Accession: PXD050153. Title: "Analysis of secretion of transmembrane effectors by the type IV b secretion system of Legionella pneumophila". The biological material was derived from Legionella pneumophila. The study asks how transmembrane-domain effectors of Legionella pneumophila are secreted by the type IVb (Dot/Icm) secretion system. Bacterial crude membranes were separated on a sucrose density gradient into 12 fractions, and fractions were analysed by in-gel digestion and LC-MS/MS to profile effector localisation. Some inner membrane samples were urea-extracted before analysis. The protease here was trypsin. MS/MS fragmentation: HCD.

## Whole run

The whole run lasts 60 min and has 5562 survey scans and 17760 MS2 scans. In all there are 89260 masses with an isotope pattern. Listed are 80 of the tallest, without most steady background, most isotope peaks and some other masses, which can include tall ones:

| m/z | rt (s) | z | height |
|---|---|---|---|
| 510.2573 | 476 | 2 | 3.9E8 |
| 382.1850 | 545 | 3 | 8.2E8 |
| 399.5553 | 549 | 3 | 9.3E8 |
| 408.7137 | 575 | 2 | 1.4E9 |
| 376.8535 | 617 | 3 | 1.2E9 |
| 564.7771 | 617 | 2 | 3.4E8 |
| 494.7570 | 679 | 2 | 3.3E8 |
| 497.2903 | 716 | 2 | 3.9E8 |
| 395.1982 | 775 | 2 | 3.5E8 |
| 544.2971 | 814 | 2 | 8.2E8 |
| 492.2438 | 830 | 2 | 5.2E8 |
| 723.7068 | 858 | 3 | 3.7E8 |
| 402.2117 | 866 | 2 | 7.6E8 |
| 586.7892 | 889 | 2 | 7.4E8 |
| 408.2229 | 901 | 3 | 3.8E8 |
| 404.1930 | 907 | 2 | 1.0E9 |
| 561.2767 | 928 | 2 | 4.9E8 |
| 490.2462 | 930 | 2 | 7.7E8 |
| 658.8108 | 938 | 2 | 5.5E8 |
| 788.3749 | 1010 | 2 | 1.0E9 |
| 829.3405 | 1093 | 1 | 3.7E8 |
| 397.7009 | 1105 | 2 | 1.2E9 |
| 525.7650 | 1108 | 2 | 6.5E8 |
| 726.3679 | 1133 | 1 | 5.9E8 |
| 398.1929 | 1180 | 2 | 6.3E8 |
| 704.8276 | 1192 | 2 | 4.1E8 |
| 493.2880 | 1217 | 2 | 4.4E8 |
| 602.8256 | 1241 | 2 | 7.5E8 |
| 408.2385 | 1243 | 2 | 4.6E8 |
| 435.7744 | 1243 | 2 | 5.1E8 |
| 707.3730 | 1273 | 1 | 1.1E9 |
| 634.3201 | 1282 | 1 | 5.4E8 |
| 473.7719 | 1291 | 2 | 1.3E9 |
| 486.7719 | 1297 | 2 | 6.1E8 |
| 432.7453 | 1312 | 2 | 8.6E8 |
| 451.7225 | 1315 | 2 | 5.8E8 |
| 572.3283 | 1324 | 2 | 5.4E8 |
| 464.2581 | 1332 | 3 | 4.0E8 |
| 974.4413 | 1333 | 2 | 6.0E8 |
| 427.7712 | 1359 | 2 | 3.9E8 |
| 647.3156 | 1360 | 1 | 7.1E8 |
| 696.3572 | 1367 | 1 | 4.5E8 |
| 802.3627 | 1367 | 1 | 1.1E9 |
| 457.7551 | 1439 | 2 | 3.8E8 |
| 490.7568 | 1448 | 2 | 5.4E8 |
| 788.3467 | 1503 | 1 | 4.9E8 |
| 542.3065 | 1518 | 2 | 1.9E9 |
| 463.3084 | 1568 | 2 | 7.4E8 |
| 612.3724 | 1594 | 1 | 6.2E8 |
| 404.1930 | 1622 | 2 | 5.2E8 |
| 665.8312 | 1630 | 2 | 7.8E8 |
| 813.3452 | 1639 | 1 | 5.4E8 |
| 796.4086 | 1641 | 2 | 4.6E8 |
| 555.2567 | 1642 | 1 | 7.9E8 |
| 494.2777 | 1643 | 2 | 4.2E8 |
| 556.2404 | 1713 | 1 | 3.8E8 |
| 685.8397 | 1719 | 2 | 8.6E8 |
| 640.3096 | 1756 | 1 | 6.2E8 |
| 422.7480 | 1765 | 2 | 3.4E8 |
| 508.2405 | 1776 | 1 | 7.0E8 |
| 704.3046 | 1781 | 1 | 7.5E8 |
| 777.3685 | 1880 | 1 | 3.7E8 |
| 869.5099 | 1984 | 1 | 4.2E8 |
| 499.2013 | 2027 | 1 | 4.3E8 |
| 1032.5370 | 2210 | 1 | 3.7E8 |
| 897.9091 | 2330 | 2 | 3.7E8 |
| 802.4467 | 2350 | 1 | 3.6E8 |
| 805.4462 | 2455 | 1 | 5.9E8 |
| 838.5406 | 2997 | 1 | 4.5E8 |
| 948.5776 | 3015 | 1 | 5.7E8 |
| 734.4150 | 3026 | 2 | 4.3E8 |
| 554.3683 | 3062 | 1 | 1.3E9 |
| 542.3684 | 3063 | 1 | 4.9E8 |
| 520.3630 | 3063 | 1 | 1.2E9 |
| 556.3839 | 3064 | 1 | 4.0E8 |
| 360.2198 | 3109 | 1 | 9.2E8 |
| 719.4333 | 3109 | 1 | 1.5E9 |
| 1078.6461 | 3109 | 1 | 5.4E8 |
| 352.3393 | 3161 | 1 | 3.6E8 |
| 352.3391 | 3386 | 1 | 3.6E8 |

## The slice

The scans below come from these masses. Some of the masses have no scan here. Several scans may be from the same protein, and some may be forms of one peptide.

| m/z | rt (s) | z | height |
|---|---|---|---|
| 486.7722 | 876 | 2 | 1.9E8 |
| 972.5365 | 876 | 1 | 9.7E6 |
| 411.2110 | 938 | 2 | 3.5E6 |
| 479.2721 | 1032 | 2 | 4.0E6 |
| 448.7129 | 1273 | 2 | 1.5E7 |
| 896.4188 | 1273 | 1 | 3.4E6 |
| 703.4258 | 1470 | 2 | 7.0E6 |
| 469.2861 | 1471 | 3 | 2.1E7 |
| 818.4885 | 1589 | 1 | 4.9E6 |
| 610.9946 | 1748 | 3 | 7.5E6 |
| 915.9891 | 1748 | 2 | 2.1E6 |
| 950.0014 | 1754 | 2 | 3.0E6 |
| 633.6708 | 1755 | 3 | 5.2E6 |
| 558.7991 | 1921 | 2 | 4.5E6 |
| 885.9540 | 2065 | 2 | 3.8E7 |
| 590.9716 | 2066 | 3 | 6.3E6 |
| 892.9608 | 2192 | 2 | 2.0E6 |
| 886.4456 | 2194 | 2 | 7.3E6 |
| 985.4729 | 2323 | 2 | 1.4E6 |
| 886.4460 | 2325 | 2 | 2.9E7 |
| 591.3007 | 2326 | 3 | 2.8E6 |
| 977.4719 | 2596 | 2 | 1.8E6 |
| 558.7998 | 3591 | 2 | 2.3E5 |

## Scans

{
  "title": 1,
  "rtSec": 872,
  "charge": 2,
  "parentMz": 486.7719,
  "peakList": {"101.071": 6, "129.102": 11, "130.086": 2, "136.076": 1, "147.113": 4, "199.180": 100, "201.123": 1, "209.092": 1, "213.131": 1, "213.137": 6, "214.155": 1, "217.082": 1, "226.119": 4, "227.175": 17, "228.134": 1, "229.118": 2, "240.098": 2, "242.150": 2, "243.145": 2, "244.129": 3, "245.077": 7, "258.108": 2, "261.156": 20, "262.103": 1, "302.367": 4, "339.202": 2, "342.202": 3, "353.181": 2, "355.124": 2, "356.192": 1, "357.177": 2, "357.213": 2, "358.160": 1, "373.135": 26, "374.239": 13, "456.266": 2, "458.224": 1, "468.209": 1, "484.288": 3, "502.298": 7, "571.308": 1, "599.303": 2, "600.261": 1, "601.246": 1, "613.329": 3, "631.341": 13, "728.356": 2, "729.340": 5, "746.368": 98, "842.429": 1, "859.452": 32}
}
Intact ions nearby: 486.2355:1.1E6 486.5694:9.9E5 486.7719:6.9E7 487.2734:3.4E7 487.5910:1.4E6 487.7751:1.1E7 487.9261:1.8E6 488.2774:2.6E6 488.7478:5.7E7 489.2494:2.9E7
Proposed sequence: IIDEQLNK (almost certain, 99%)
Protein: DotC (dotC, A0A128XJK1)
Fragment ions:
imm. Q: 101.071
y1-H2O: 129.102
y1-NH3: 130.086
y1: 147.113
a2: 199.180
ID-CO internal: 201.123
QL-CO internal: 214.155
DE-CO internal: 217.082
b2: 227.175
LN internal: 228.134
ID internal: 229.118
EQ-H2O internal: 240.098
QL internal: 242.150
y2-H2O: 243.145
y2-NH3: 244.129
DE internal: 245.077
EQ internal: 258.108
y2: 261.156
b3: 342.202
DEQ-H2O internal: 355.124
QLN internal: 356.192
y3-NH3: 357.213
IDE internal: 358.160
DEQ internal: 373.135
y3: 374.239
y4-H2O: 484.288
y4: 502.298
a5: 571.308
b5: 599.303
y5-H2O: 613.329
y5: 631.341
y6-H2O: 728.356
y6-NH3: 729.340
y6: 746.368
y7-NH3: 842.429
y7: 859.452

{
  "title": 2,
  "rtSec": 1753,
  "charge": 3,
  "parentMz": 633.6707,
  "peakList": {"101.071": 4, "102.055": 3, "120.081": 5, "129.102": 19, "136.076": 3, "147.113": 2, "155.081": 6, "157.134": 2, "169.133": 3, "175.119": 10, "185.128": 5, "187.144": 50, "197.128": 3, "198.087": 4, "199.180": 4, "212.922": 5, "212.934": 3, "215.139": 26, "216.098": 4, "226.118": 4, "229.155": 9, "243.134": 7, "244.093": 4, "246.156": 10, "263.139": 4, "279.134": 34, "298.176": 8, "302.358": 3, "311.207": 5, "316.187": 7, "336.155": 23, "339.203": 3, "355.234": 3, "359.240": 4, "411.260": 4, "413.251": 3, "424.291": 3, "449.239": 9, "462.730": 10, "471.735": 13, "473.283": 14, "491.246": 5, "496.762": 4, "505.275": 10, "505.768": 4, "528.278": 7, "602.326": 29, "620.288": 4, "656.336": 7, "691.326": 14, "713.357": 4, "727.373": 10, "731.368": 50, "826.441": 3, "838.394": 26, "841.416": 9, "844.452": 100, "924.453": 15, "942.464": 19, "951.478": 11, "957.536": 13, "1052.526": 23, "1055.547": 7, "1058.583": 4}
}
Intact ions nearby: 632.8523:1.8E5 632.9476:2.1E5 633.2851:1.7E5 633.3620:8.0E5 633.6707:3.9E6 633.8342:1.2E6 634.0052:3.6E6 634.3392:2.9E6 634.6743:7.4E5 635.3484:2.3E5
Proposed sequence: KNGIDQANTILEENIAR (almost certain, 99%)
Protein: DotC (dotC, A0A128XJK1)
Fragment ions:
imm. Q: 101.071
imm. E: 102.055
IA-CO internal: 157.134
y1: 175.119
IA internal: 185.128
TI-CO internal: 187.144
TI-H2O internal: 197.128
NT-H2O internal: 198.087
TI internal: 215.139
NT internal: 216.098
b2-NH3: 226.118
LE internal: 243.134
DQ internal: 244.093
y2: 246.156
y3: 359.240
b4: 413.251
b9-H2O(2+): 462.730
b9(2+): 471.735
y4: 473.283
b5: 528.278
y5: 602.326
b6: 656.336
y6-H2O: 713.357
b7: 727.373
y6: 731.368
y7-H2O: 826.441
b8: 841.416
y7: 844.452
b9-H2O: 924.453
b9: 942.464
y8: 957.536
b10: 1055.547
y9: 1058.583

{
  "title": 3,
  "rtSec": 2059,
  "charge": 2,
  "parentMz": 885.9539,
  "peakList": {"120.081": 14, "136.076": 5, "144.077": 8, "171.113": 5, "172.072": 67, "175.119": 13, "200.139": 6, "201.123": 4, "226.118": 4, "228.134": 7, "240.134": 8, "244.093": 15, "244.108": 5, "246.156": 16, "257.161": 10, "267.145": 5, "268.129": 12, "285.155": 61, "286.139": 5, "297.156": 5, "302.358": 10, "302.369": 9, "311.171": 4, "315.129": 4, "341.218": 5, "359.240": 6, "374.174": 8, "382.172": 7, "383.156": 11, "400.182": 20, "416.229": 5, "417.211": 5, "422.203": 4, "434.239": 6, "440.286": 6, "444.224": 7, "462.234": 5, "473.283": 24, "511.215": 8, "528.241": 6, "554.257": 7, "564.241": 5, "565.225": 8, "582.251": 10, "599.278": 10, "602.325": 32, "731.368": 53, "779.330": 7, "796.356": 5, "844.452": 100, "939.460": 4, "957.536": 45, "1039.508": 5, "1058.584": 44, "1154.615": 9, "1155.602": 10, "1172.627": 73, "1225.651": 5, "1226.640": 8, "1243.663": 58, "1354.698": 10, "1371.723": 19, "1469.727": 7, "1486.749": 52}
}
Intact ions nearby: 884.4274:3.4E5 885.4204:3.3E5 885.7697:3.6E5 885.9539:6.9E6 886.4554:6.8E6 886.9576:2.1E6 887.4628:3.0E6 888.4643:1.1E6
Relative to scan 2, this peptide measures about 128.10 Da lighter. Recurring here: scan 2's y2, y3, y4, y5, y6, y7, y8 and y9. Moved by the same mass: that scan's b4 to 285.155 (b3 here), b5 to 400.182 (b4 here), b6 to 528.241 (b5 here), b7 to 599.278 (b6 here).
Proposed sequence: NGIDQANTILEENIAR (almost certain, 99%)
Protein: DotC (dotC, A0A128XJK1)
Fragment ions:
a2: 144.077
GI internal: 171.113
b2: 172.072
y1: 175.119
NI-CO internal: 200.139
NI internal: 228.134
DQ internal: 244.093
y2: 246.156
a3: 257.161
b3-H2O: 267.145
b3-NH3: 268.129
b3: 285.155
GID internal: 286.139
DQA internal: 315.129
y3: 359.240
b4-H2O: 382.172
b4-NH3: 383.156
b4: 400.182
y4: 473.283
b5-NH3: 511.215
b5: 528.241
b6-NH3: 582.251
b6: 599.278
y5: 602.325
y6: 731.368
b8-H2O: 796.356
y7: 844.452
y8: 957.536
y9: 1058.584
y10-H2O: 1154.615
y10-NH3: 1155.602
y10: 1172.627
y11-H2O: 1225.651
y11-NH3: 1226.640
y11: 1243.663
y12-NH3: 1354.698
y12: 1371.723
y13-NH3: 1469.727
y13: 1486.749

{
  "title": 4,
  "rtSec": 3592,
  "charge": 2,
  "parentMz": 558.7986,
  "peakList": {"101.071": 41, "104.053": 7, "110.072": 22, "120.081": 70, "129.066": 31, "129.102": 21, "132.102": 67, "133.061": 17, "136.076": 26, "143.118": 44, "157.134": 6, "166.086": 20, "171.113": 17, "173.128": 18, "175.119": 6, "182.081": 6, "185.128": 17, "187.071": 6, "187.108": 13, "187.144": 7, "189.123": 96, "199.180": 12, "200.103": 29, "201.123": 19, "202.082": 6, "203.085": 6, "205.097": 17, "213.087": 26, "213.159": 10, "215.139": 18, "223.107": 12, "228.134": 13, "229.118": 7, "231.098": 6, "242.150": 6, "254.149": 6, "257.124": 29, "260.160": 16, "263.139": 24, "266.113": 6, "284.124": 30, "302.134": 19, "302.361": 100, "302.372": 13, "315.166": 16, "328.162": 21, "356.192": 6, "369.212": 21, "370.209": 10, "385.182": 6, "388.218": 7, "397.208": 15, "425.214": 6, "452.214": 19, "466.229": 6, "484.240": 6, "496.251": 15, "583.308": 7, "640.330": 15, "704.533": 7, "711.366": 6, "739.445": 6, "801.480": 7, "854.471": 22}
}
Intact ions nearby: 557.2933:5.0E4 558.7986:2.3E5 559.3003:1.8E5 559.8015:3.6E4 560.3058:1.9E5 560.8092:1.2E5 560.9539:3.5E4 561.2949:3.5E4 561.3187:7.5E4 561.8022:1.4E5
Proposed sequence: ETALSVGAQAGL (almost certain, 99%)
Protein: DotC (dotC, A0A128XJK1)
Fragment ions:
imm. Q: 101.071
y1: 132.102
y2-H2O: 171.113
y2: 189.123
b2-H2O: 213.087
VGA internal: 228.134
b2: 231.098
y3-H2O: 242.150
GAQ internal: 257.124
y3: 260.160
b3-H2O: 284.124
b3: 302.134
SVGA internal: 315.166
GAQA internal: 328.162
VGAQ internal: 356.192
y4-H2O: 370.209
y4: 388.218
b4-H2O: 397.208
b5-H2O: 484.240
b6-H2O: 583.308
b7-H2O: 640.330
b8-H2O: 711.366

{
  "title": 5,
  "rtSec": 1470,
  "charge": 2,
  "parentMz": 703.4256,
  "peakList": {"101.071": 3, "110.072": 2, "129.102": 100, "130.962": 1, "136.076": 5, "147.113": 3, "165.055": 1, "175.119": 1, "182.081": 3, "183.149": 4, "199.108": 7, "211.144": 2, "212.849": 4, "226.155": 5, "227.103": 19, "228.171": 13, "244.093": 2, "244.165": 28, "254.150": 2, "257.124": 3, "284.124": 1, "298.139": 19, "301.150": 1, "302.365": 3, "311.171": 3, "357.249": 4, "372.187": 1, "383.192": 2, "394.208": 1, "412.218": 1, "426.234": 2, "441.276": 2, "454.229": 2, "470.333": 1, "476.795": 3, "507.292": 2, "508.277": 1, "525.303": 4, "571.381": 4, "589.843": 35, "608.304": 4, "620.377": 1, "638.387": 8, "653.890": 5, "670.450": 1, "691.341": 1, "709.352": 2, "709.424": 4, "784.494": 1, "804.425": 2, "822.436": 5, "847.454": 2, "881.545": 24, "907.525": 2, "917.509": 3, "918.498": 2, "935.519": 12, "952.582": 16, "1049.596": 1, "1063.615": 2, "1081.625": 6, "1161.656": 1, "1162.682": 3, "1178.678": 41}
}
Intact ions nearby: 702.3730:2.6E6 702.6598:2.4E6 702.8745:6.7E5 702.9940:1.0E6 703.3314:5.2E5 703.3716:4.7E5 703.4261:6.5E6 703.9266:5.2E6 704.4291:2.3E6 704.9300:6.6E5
Proposed sequence: VKPEAPNVTLLPK (almost certain, 99%)
Protein: DotC (dotC, A0A128XJK1)
Fragment ions:
y1-H2O: 129.102
y1: 147.113
PE-CO internal: 199.108
b2-NH3: 211.144
y2-H2O: 226.155
PE internal: 227.103
b2: 228.171
y2: 244.165
PEA internal: 298.139
PNV internal: 311.171
y3: 357.249
PNVT internal: 412.218
KPEA internal: 426.234
y8(2+): 441.276
y4: 470.333
y9(2+): 476.795
b5-H2O: 507.292
b5-NH3: 508.277
b5: 525.303
y5: 571.381
y11(2+): 589.843
PEAPNV internal: 608.304
PNVTLL internal: 638.387
y12(2+): 653.890
y6: 670.450
y7: 784.494
y8: 881.545
b9-H2O: 918.498
y9: 952.582
b10: 1049.596
y10-H2O: 1063.615
y10: 1081.625
y11-NH3: 1161.656
b11: 1162.682
y11: 1178.678

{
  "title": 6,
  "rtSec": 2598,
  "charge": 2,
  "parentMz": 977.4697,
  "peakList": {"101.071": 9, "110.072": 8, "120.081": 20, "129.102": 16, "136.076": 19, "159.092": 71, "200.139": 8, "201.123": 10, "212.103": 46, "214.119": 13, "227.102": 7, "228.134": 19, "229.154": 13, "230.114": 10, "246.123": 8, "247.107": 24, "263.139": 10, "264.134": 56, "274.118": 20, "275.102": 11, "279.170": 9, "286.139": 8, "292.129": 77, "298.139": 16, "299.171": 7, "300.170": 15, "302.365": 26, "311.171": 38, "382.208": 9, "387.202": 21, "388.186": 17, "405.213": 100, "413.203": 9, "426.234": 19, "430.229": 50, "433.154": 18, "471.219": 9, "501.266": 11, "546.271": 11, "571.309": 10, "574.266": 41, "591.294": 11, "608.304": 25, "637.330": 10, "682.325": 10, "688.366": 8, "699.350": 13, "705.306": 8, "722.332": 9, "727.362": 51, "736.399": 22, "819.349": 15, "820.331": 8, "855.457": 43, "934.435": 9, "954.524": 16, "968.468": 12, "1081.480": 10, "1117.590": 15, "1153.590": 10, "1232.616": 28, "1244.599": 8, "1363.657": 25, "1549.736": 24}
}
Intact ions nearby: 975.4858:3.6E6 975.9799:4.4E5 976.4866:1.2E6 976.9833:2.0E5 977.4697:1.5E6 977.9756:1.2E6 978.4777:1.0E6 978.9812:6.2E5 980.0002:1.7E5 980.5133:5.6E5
Proposed sequence: QYLWMDYVKPEAPNVT (highly likely, 90%)
Protein: DotC (dotC, A0A128XJK1)
Fragment ions:
a1: 101.071
imm. Y: 136.076
imm. W: 159.092
y2-H2O: 201.123
PN internal: 212.103
NV internal: 214.119
PE internal: 227.102
YV internal: 263.139
a2: 264.134
b2-H2O: 274.118
b2-NH3: 275.102
b2: 292.129
PEA internal: 298.139
LW internal: 300.170
PNV internal: 311.171
APNV internal: 382.208
b3-H2O: 387.202
b3-NH3: 388.186
b3: 405.213
y4-NH3: 413.203
KPEA internal: 426.234
y4: 430.229
WMD internal: 433.154
y5: 501.266
b4-NH3: 574.266
b4: 591.294
y11-NH3(2+): 608.304
y12(2+): 682.325
b5-NH3: 705.306
b5: 722.332
y7: 727.362
b6-H2O: 819.349
b6-NH3: 820.331
y8: 855.457
y9: 954.524
precursor-H2O(2+): 968.468
b8-H2O: 1081.480
y10: 1117.590
y11: 1232.616
y12: 1363.657
y13: 1549.736

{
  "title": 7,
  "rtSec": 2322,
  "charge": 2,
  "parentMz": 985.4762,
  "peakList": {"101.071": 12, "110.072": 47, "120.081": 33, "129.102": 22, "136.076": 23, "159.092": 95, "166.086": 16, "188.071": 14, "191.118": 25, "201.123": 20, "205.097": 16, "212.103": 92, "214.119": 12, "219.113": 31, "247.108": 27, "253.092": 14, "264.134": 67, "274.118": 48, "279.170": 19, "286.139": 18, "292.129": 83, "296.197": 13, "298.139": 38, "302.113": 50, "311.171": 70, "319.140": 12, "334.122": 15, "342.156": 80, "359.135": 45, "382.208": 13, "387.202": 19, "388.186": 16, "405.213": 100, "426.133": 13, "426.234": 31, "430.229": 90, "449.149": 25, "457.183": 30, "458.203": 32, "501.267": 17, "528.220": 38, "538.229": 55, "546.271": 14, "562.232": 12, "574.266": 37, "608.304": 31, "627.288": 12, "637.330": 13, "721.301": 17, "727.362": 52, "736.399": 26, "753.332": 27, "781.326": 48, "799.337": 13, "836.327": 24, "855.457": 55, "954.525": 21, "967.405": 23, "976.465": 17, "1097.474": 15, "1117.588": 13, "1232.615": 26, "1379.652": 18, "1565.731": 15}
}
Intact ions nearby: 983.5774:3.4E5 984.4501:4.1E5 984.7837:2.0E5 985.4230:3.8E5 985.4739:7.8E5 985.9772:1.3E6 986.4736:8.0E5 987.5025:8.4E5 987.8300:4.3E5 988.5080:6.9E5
Compared with scan 6, the neutral mass is about 16.01 Da heavier. Shared peaks include scan 6's b3, y4, y5, y7, y8, y9, y10 and y11. Shifted by that mass: scan 6's y12 to 1379.652, y13 to 1565.731.
Proposed sequence: QYLWM[+15.9949]DYVKPEAPNVT (almost certain, 99%)
Protein: DotC (dotC, A0A128XJK1)
Fragment ions:
a1: 101.071
imm. Y: 136.076
imm. W: 159.092
y2-H2O: 201.123
PN internal: 212.103
NV internal: 214.119
a2: 264.134
b2-H2O: 274.118
b2: 292.129
PEA internal: 298.139
PNV internal: 311.171
WM[+15.9949] internal: 334.122
APNV internal: 382.208
b3-H2O: 387.202
b3-NH3: 388.186
b3: 405.213
M[+15.9949]DY internal: 426.133
KPEA internal: 426.234
y4: 430.229
WM[+15.9949]D internal: 449.149
y5: 501.267
LWM[+15.9949]D internal: 562.232
b4-NH3: 574.266
y11-NH3(2+): 608.304
b5-NH3: 721.301
y7: 727.362
b6-NH3: 836.327
y8: 855.457
y9: 954.525
precursor-H2O(2+): 976.465
b8-H2O: 1097.474
y10: 1117.588
y11: 1232.615
y12: 1379.652
y13: 1565.731

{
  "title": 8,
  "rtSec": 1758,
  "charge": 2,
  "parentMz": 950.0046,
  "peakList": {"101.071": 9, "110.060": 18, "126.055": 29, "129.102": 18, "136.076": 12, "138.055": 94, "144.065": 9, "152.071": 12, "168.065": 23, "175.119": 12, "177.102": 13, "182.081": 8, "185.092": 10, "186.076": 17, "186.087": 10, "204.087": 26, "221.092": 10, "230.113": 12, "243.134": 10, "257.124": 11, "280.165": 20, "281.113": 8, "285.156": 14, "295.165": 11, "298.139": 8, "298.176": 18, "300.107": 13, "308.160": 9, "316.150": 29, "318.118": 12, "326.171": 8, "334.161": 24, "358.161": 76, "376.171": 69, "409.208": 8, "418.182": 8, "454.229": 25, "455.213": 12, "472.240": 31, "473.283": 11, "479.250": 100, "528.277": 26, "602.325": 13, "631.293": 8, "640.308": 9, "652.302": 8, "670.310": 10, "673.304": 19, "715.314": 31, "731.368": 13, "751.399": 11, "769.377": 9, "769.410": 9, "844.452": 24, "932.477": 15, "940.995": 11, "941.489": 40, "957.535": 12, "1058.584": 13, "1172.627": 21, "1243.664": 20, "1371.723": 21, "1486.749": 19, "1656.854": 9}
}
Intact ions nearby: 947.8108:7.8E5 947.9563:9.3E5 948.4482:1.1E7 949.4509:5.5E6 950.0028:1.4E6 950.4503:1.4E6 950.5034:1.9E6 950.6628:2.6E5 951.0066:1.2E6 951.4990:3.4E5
The same neutral mass as scan 2, in a different charge state and at about the same time. Shared peaks include scan 2's b5, y1, y4, y5, y6, y7, y8 and y9.
Proposed sequence: KNGIDQANTILEENIAR (almost certain, 99%)
Protein: DotC (dotC, A0A128XJK1)
Fragment ions:
imm. Q: 101.071
y1: 175.119
NGI internal: 285.156
y4: 473.283
b5: 528.277
y5: 602.325
y6: 731.368
y7: 844.452
precursor-H2O(2+): 940.995
precursor-NH3(2+): 941.489
y8: 957.535
y9: 1058.584
y10: 1172.627
y11: 1243.664
y12: 1371.723
y13: 1486.749
y15: 1656.854

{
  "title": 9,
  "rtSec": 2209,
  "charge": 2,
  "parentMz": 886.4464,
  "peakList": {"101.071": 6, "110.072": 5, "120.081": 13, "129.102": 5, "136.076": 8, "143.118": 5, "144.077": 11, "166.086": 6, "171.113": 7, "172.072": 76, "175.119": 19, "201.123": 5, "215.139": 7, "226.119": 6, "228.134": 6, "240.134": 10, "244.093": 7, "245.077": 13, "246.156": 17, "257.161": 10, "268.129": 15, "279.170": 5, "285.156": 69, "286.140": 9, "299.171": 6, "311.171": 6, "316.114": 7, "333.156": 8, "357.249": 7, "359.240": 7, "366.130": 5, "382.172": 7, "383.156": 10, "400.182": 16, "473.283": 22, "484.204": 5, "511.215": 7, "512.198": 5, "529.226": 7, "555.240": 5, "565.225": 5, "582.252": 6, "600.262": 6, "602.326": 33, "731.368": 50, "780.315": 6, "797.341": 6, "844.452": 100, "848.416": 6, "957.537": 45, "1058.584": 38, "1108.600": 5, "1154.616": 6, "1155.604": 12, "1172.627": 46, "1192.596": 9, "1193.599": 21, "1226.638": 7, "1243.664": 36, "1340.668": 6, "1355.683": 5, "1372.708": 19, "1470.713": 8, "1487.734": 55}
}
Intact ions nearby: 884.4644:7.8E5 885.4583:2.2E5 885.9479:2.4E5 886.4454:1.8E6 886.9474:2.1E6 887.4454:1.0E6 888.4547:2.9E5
Compared with scan 3, this peptide measures about 0.99 Da heavier. Shared peaks include that scan's y4, y5, y6, y7, y8, y9, y10 and y11. Moved by the same mass: scan 3's b5 to 529.226, b6 to 600.262, y12 to 1372.708, y13 to 1487.734.
Proposed sequence: NGIDQ[+0.9840]ANTILEENIAR (almost certain, 99%)
Protein: DotC (dotC, A0A128XJK1)
Fragment ions:
GI-CO internal: 143.118
a2: 144.077
GI internal: 171.113
b2: 172.072
y1: 175.119
TI internal: 215.139
NI internal: 228.134
EN internal: 244.093
DQ[+0.9840] internal: 245.077
y2: 246.156
a3: 257.161
b3-NH3: 268.129
b3: 285.156
GID internal: 286.140
NIA internal: 299.171
DQ[+0.9840]A internal: 316.114
y3: 359.240
b4-H2O: 382.172
b4-NH3: 383.156
b4: 400.182
y4: 473.283
b5-H2O: 511.215
b5-NH3: 512.198
b5: 529.226
b6-H2O: 582.252
b6: 600.262
y5: 602.326
y6: 731.368
b8-H2O: 797.341
y7: 844.452
y8: 957.537
y9: 1058.584
y10-H2O: 1154.616
y10-NH3: 1155.604
y10: 1172.627
y11-NH3: 1226.638
y11: 1243.664
y12-NH3: 1355.683
y12: 1372.708
y13-NH3: 1470.713
y13: 1487.734

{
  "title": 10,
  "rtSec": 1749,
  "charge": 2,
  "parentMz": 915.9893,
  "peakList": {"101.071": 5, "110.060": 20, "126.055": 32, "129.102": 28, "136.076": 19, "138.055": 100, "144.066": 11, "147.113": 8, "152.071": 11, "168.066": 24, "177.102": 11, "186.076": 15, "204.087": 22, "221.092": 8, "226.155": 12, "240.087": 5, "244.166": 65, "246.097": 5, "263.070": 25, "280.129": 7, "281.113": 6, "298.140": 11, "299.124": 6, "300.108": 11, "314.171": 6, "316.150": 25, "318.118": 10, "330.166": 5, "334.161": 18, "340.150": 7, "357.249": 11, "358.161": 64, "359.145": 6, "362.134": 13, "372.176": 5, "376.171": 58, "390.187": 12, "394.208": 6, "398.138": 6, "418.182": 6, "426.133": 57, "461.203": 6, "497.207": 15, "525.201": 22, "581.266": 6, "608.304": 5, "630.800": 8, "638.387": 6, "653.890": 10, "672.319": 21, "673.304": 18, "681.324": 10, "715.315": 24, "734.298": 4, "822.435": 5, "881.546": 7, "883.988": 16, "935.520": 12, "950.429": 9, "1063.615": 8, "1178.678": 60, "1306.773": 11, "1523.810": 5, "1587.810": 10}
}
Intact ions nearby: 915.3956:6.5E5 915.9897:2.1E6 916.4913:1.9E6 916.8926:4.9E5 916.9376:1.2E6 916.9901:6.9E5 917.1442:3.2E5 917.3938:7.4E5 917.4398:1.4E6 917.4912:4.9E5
Compared with scan 5, the neutral mass is about 425.13 Da heavier. Shared peaks include that scan's y1, y2, y3, y8, y11 and y12(2+). Shifted by that mass: that scan's b5 to 950.429 (b8 here), b11 to 1587.810 (b14 here).
Proposed sequence: M[+15.9949]DYVKPEAPNVTLLPK (almost certain, 99%)
Protein: DotC (dotC, A0A128XJK1)
Fragment ions:
y1-H2O: 129.102
imm. Y: 136.076
y1: 147.113
y2-H2O: 226.155
y2: 244.166
b2: 263.070
PEA-H2O internal: 280.129
PEA internal: 298.140
y3: 357.249
b3-CH4SO: 362.134
a3: 398.138
b3: 426.133
b4-CH4SO: 461.203
a4: 497.207
b4: 525.201
b10(2+): 581.266
PEAPNV internal: 608.304
b11(2+): 630.800
PNVTLL internal: 638.387
y12(2+): 653.890
b12-H2O(2+): 672.319
b12(2+): 681.324
y8: 881.546
precursor-CH4SO(2+): 883.988
b8: 950.429
y10-H2O: 1063.615
y11: 1178.678
y12: 1306.773
b14-CH4SO: 1523.810
b14: 1587.810

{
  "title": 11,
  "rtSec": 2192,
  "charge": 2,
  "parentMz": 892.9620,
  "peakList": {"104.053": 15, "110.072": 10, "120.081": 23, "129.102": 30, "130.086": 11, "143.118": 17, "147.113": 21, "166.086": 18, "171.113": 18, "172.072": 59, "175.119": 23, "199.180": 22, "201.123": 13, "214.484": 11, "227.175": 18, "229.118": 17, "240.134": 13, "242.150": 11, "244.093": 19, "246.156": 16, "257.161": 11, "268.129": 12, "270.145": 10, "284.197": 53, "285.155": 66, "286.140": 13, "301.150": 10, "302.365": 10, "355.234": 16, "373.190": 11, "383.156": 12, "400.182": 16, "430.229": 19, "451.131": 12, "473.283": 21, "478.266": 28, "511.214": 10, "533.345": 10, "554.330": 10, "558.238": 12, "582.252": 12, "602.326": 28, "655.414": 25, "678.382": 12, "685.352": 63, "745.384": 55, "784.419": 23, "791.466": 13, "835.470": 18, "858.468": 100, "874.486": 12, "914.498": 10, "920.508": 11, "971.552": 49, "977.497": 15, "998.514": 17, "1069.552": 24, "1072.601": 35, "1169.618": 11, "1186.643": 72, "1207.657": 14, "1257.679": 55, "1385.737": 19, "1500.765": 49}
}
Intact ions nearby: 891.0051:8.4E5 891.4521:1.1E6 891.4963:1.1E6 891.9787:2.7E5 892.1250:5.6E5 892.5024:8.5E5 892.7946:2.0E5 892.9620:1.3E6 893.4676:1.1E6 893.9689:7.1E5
Compared with scan 3, the neutral mass is about 14.02 Da heavier. Recurring here: that scan's b2, b3, b4, y1, y2, y4 and y5. Moved by the same mass: that scan's y6 to 745.384, y7 to 858.468, y8 to 971.552, y9 to 1072.601, y10 to 1186.643.
Proposed sequence: NGIDQANTILE[+14.0157]ENIAR (highly likely, 90%)
Protein: DotC (dotC, A0A128XJK1)
Fragment ions:
GI-CO internal: 143.118
GI internal: 171.113
b2: 172.072
y1: 175.119
IL-CO internal: 199.180
ID-CO internal: 201.123
IL internal: 227.175
ID internal: 229.118
DQ internal: 244.093
y2: 246.156
a3: 257.161
b3-NH3: 268.129
b3: 285.155
GID internal: 286.140
b4-NH3: 383.156
b4: 400.182
y4: 473.283
b5-NH3: 511.214
b6-NH3: 582.252
y5: 602.326
y6: 745.384
y7: 858.468
y8: 971.552
y9: 1072.601
y10-NH3: 1169.618
y10: 1186.643
y11: 1257.679
y12: 1385.737
y13: 1500.765

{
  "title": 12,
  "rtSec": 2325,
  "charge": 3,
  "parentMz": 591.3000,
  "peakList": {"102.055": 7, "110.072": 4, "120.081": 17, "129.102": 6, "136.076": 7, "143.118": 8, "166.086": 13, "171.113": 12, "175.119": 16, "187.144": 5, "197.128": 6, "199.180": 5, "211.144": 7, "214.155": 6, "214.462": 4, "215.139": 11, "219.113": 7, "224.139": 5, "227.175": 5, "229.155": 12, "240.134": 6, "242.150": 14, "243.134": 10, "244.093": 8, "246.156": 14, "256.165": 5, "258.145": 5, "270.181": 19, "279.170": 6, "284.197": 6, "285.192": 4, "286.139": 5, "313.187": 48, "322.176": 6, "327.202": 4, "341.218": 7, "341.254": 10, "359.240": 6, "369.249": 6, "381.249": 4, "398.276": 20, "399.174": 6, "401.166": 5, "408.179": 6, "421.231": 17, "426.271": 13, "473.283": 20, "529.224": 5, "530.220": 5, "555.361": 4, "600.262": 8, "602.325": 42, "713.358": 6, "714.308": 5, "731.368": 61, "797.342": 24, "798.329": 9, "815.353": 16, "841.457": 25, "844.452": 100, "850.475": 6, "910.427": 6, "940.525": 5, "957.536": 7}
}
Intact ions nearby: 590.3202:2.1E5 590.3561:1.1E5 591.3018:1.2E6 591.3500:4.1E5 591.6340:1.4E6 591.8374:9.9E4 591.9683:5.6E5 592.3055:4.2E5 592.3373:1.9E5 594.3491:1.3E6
Same neutral mass as scan 9, in a different charge state, but 2 min later. A modification may sit on another residue here, which would move the fragments between the two sites. The peaks in common include scan 9's y1, y2, y3, y4, y5, y6, y7 and y8.
Proposed sequence: N[+0.9840]GIDQANTILEENIAR (almost certain, 98%)
Protein: DotC (dotC, A0A128XJK1)
Fragment ions:
imm. E: 102.055
GI-CO internal: 143.118
GI internal: 171.113
y1: 175.119
TI-CO internal: 187.144
TI-H2O internal: 197.128
IL-CO internal: 199.180
TI internal: 215.139
IL internal: 227.175
LE internal: 243.134
DQ internal: 244.093
y2: 246.156
a3: 258.145
b3: 286.139
y3: 359.240
b4: 401.166
y4: 473.283
b5: 529.224
b6: 600.262
y5: 602.325
y6-H2O: 713.358
b7: 714.308
y6: 731.368
b8-H2O: 797.342
b8-NH3: 798.329
b8: 815.353
y7: 844.452
b9-H2O: 910.427
y8: 957.536

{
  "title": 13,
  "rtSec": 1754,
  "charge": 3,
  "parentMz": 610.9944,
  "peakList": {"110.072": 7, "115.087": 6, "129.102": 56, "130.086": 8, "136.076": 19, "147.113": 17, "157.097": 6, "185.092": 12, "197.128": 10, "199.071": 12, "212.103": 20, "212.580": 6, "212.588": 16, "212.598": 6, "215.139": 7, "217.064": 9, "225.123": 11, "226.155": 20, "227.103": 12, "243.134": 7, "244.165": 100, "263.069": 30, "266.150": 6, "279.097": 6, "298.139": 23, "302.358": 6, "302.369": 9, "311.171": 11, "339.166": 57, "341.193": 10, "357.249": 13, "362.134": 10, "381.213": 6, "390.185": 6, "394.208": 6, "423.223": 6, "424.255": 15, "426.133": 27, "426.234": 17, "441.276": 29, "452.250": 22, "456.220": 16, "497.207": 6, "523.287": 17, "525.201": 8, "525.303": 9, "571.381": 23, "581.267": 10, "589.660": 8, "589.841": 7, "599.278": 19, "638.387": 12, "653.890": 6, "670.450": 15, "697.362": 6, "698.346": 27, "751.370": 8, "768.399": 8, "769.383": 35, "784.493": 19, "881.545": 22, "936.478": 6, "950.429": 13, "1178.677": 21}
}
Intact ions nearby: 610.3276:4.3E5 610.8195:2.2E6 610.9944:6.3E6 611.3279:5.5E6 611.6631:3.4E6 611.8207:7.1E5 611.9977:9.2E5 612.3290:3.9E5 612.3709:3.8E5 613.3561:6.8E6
Same neutral mass as scan 10, in a different charge state and at about the same time. Recurring here: that scan's b8, b10(2+), y1, y2, y3, y8, y11 and y12(2+).
Proposed sequence: M[+15.9949]DYVKPEAPNVTLLPK (almost certain, 99%)
Protein: DotC (dotC, A0A128XJK1)
Fragment ions:
y1-H2O: 129.102
y1-NH3: 130.086
imm. Y: 136.076
y1: 147.113
b2-CH4SO: 199.071
y2-H2O: 226.155
y2: 244.165
b2: 263.069
PEA internal: 298.139
PNV internal: 311.171
y3: 357.249
b3-CH4SO: 362.134
b3: 426.133
KPEA internal: 426.234
y8(2+): 441.276
a4: 497.207
b4: 525.201
PNVTL internal: 525.303
y5: 571.381
b10(2+): 581.267
precursor-CH4SO(3+): 589.660
y11(2+): 589.841
PNVTLL internal: 638.387
y12(2+): 653.890
y6: 670.450
y7: 784.493
y8: 881.545
b8: 950.429
y11: 1178.677

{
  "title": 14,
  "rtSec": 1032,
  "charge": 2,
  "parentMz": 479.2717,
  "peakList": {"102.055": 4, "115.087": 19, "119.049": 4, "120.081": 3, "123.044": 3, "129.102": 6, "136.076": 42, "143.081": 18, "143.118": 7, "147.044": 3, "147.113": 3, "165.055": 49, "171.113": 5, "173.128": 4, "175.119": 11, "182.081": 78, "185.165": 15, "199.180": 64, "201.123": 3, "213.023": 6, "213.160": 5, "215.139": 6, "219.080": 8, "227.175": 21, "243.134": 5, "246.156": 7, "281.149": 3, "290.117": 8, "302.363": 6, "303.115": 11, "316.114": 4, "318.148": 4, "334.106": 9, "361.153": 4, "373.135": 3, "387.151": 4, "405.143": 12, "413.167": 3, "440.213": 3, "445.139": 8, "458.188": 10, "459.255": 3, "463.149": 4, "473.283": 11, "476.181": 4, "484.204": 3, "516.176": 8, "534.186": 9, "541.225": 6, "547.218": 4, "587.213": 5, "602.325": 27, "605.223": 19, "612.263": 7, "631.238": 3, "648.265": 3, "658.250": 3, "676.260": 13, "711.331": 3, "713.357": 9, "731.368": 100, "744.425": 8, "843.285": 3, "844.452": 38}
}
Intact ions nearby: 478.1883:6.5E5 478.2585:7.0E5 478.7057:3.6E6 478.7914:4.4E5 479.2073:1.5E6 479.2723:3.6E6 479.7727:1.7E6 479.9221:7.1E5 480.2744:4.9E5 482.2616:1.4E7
Against scan 3, this peptide measures about 813.36 Da lighter. Recurring here: scan 3's y1, y2, y4, y5, y6 and y7.
Proposed sequence: ILEENIAR (almost certain, 99%)
Protein: DotC (dotC, A0A128XJK1)
Fragment ions:
imm. E: 102.055
y1: 175.119
a2: 199.180
b2: 227.175
y2: 246.156
EEN internal: 373.135
y4: 473.283
y5: 602.325
y6-H2O: 713.357
y6: 731.368
y7: 844.452

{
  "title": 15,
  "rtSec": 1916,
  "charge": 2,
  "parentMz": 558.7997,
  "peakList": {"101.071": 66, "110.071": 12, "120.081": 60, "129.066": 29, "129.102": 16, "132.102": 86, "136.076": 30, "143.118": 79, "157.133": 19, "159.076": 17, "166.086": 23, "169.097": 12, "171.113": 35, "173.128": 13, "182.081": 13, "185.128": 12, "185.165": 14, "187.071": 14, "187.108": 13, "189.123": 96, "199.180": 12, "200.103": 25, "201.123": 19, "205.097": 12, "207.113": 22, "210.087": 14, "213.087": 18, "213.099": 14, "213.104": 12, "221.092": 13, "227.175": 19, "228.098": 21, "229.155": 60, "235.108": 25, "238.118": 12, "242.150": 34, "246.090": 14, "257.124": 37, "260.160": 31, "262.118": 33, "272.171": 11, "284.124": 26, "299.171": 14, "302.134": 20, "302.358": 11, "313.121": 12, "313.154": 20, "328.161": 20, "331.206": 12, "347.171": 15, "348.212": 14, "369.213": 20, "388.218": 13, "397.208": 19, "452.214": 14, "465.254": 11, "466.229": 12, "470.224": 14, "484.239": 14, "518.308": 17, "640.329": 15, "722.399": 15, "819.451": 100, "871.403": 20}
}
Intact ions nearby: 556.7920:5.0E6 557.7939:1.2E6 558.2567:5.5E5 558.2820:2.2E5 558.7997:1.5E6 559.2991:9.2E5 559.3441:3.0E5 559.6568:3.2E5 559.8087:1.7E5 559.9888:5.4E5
Same precursor as scan 4, but 28 min earlier. Shared peaks include that scan's b3, y1, y2, y3 and y4.
Proposed sequence: ETALSVGAQAGL (highly likely, 90%)
Protein: DotC (dotC, A0A128XJK1)
Fragment ions:
imm. Q: 101.071
y1: 132.102
y2-H2O: 171.113
y2: 189.123
b2-H2O: 213.087
y3-H2O: 242.150
GAQ internal: 257.124
y3: 260.160
b3-H2O: 284.124
b3: 302.134
GAQA internal: 328.161
y4: 388.218
b4-H2O: 397.208
b5-H2O: 484.239
b7-H2O: 640.329

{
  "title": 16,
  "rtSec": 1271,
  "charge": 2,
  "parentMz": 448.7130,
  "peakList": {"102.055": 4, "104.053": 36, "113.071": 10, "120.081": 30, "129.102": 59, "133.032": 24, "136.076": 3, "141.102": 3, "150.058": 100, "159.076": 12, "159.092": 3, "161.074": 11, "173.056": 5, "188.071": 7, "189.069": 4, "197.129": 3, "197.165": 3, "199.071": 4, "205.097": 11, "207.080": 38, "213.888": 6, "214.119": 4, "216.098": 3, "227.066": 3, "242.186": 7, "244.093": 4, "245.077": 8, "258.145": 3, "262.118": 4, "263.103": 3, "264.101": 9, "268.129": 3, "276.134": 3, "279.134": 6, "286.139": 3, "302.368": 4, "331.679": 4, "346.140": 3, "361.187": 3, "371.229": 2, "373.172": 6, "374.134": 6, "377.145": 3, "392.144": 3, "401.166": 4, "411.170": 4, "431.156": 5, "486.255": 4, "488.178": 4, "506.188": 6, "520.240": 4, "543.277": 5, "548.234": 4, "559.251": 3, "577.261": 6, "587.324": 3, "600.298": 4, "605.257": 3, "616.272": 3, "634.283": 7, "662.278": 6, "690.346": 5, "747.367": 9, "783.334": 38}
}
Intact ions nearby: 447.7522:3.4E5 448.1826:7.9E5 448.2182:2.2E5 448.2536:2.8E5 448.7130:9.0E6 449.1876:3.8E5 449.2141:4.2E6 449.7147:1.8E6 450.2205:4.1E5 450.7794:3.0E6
Proposed sequence: IKEDFGGM (almost certain, 99%)
Protein: DotC (dotC, A0A128XJK1)
Fragment ions:
imm. E: 102.055
imm. M: 104.053
imm. F: 120.081
y1: 150.058
y2-H2O: 189.069
FG internal: 205.097
y2: 207.080
ED-H2O internal: 227.066
b2: 242.186
ED internal: 245.077
KE internal: 258.145
FGG internal: 262.118
DF internal: 263.103
y3: 264.101
b3: 371.229
KED internal: 373.172
EDF-H2O internal: 374.134
DFGG internal: 377.145
EDF internal: 392.144
y4: 411.170
b4: 486.255
KEDF internal: 520.240
b6: 690.346
b7: 747.367
y7: 783.334

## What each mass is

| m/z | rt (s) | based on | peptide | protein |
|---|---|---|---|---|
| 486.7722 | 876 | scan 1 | IIDEQLNK | dotC |
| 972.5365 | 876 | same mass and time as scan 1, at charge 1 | IIDEQLNK | dotC |
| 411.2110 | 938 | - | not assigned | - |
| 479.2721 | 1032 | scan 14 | ILEENIAR | dotC |
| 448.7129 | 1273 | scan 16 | IKEDFGGM | dotC |
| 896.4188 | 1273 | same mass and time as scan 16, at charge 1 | IKEDFGGM | dotC |
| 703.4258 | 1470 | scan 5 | VKPEAPNVTLLPK | dotC |
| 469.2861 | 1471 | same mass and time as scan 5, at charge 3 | VKPEAPNVTLLPK | dotC |
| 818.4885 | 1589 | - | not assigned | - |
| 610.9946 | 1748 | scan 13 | M[+15.9949]DYVKPEAPNVTLLPK | dotC |
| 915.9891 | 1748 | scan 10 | M[+15.9949]DYVKPEAPNVTLLPK | dotC |
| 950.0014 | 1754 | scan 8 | KNGIDQANTILEENIAR | dotC |
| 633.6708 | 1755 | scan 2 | KNGIDQANTILEENIAR | dotC |
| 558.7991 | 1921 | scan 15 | ETALSVGAQAGL | dotC |
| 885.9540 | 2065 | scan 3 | NGIDQANTILEENIAR | dotC |
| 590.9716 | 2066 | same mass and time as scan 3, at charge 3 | NGIDQANTILEENIAR | dotC |
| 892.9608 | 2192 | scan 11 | NGIDQANTILE[+14.0157]ENIAR | dotC |
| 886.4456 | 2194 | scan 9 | NGIDQ[+0.9840]ANTILEENIAR | dotC |
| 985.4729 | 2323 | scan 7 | QYLWM[+15.9949]DYVKPEAPNVT | dotC |
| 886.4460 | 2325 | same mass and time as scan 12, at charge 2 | N[+0.9840]GIDQANTILEENIAR | dotC |
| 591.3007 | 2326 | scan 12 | N[+0.9840]GIDQANTILEENIAR | dotC |
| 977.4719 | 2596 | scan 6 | QYLWMDYVKPEAPNVT | dotC |
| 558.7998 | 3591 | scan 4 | ETALSVGAQAGL | dotC |

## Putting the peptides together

- Scans 1, 2, 3, 4, 5, 6, 7, 8, 9, 10, 11, 12, 13, 14, 15 and 16: 9 peptides of DotC (dotC, A0A128XJK1). These scans cover residues 61-72, 78-85, 149-168 and 185-209 of its 303 residues.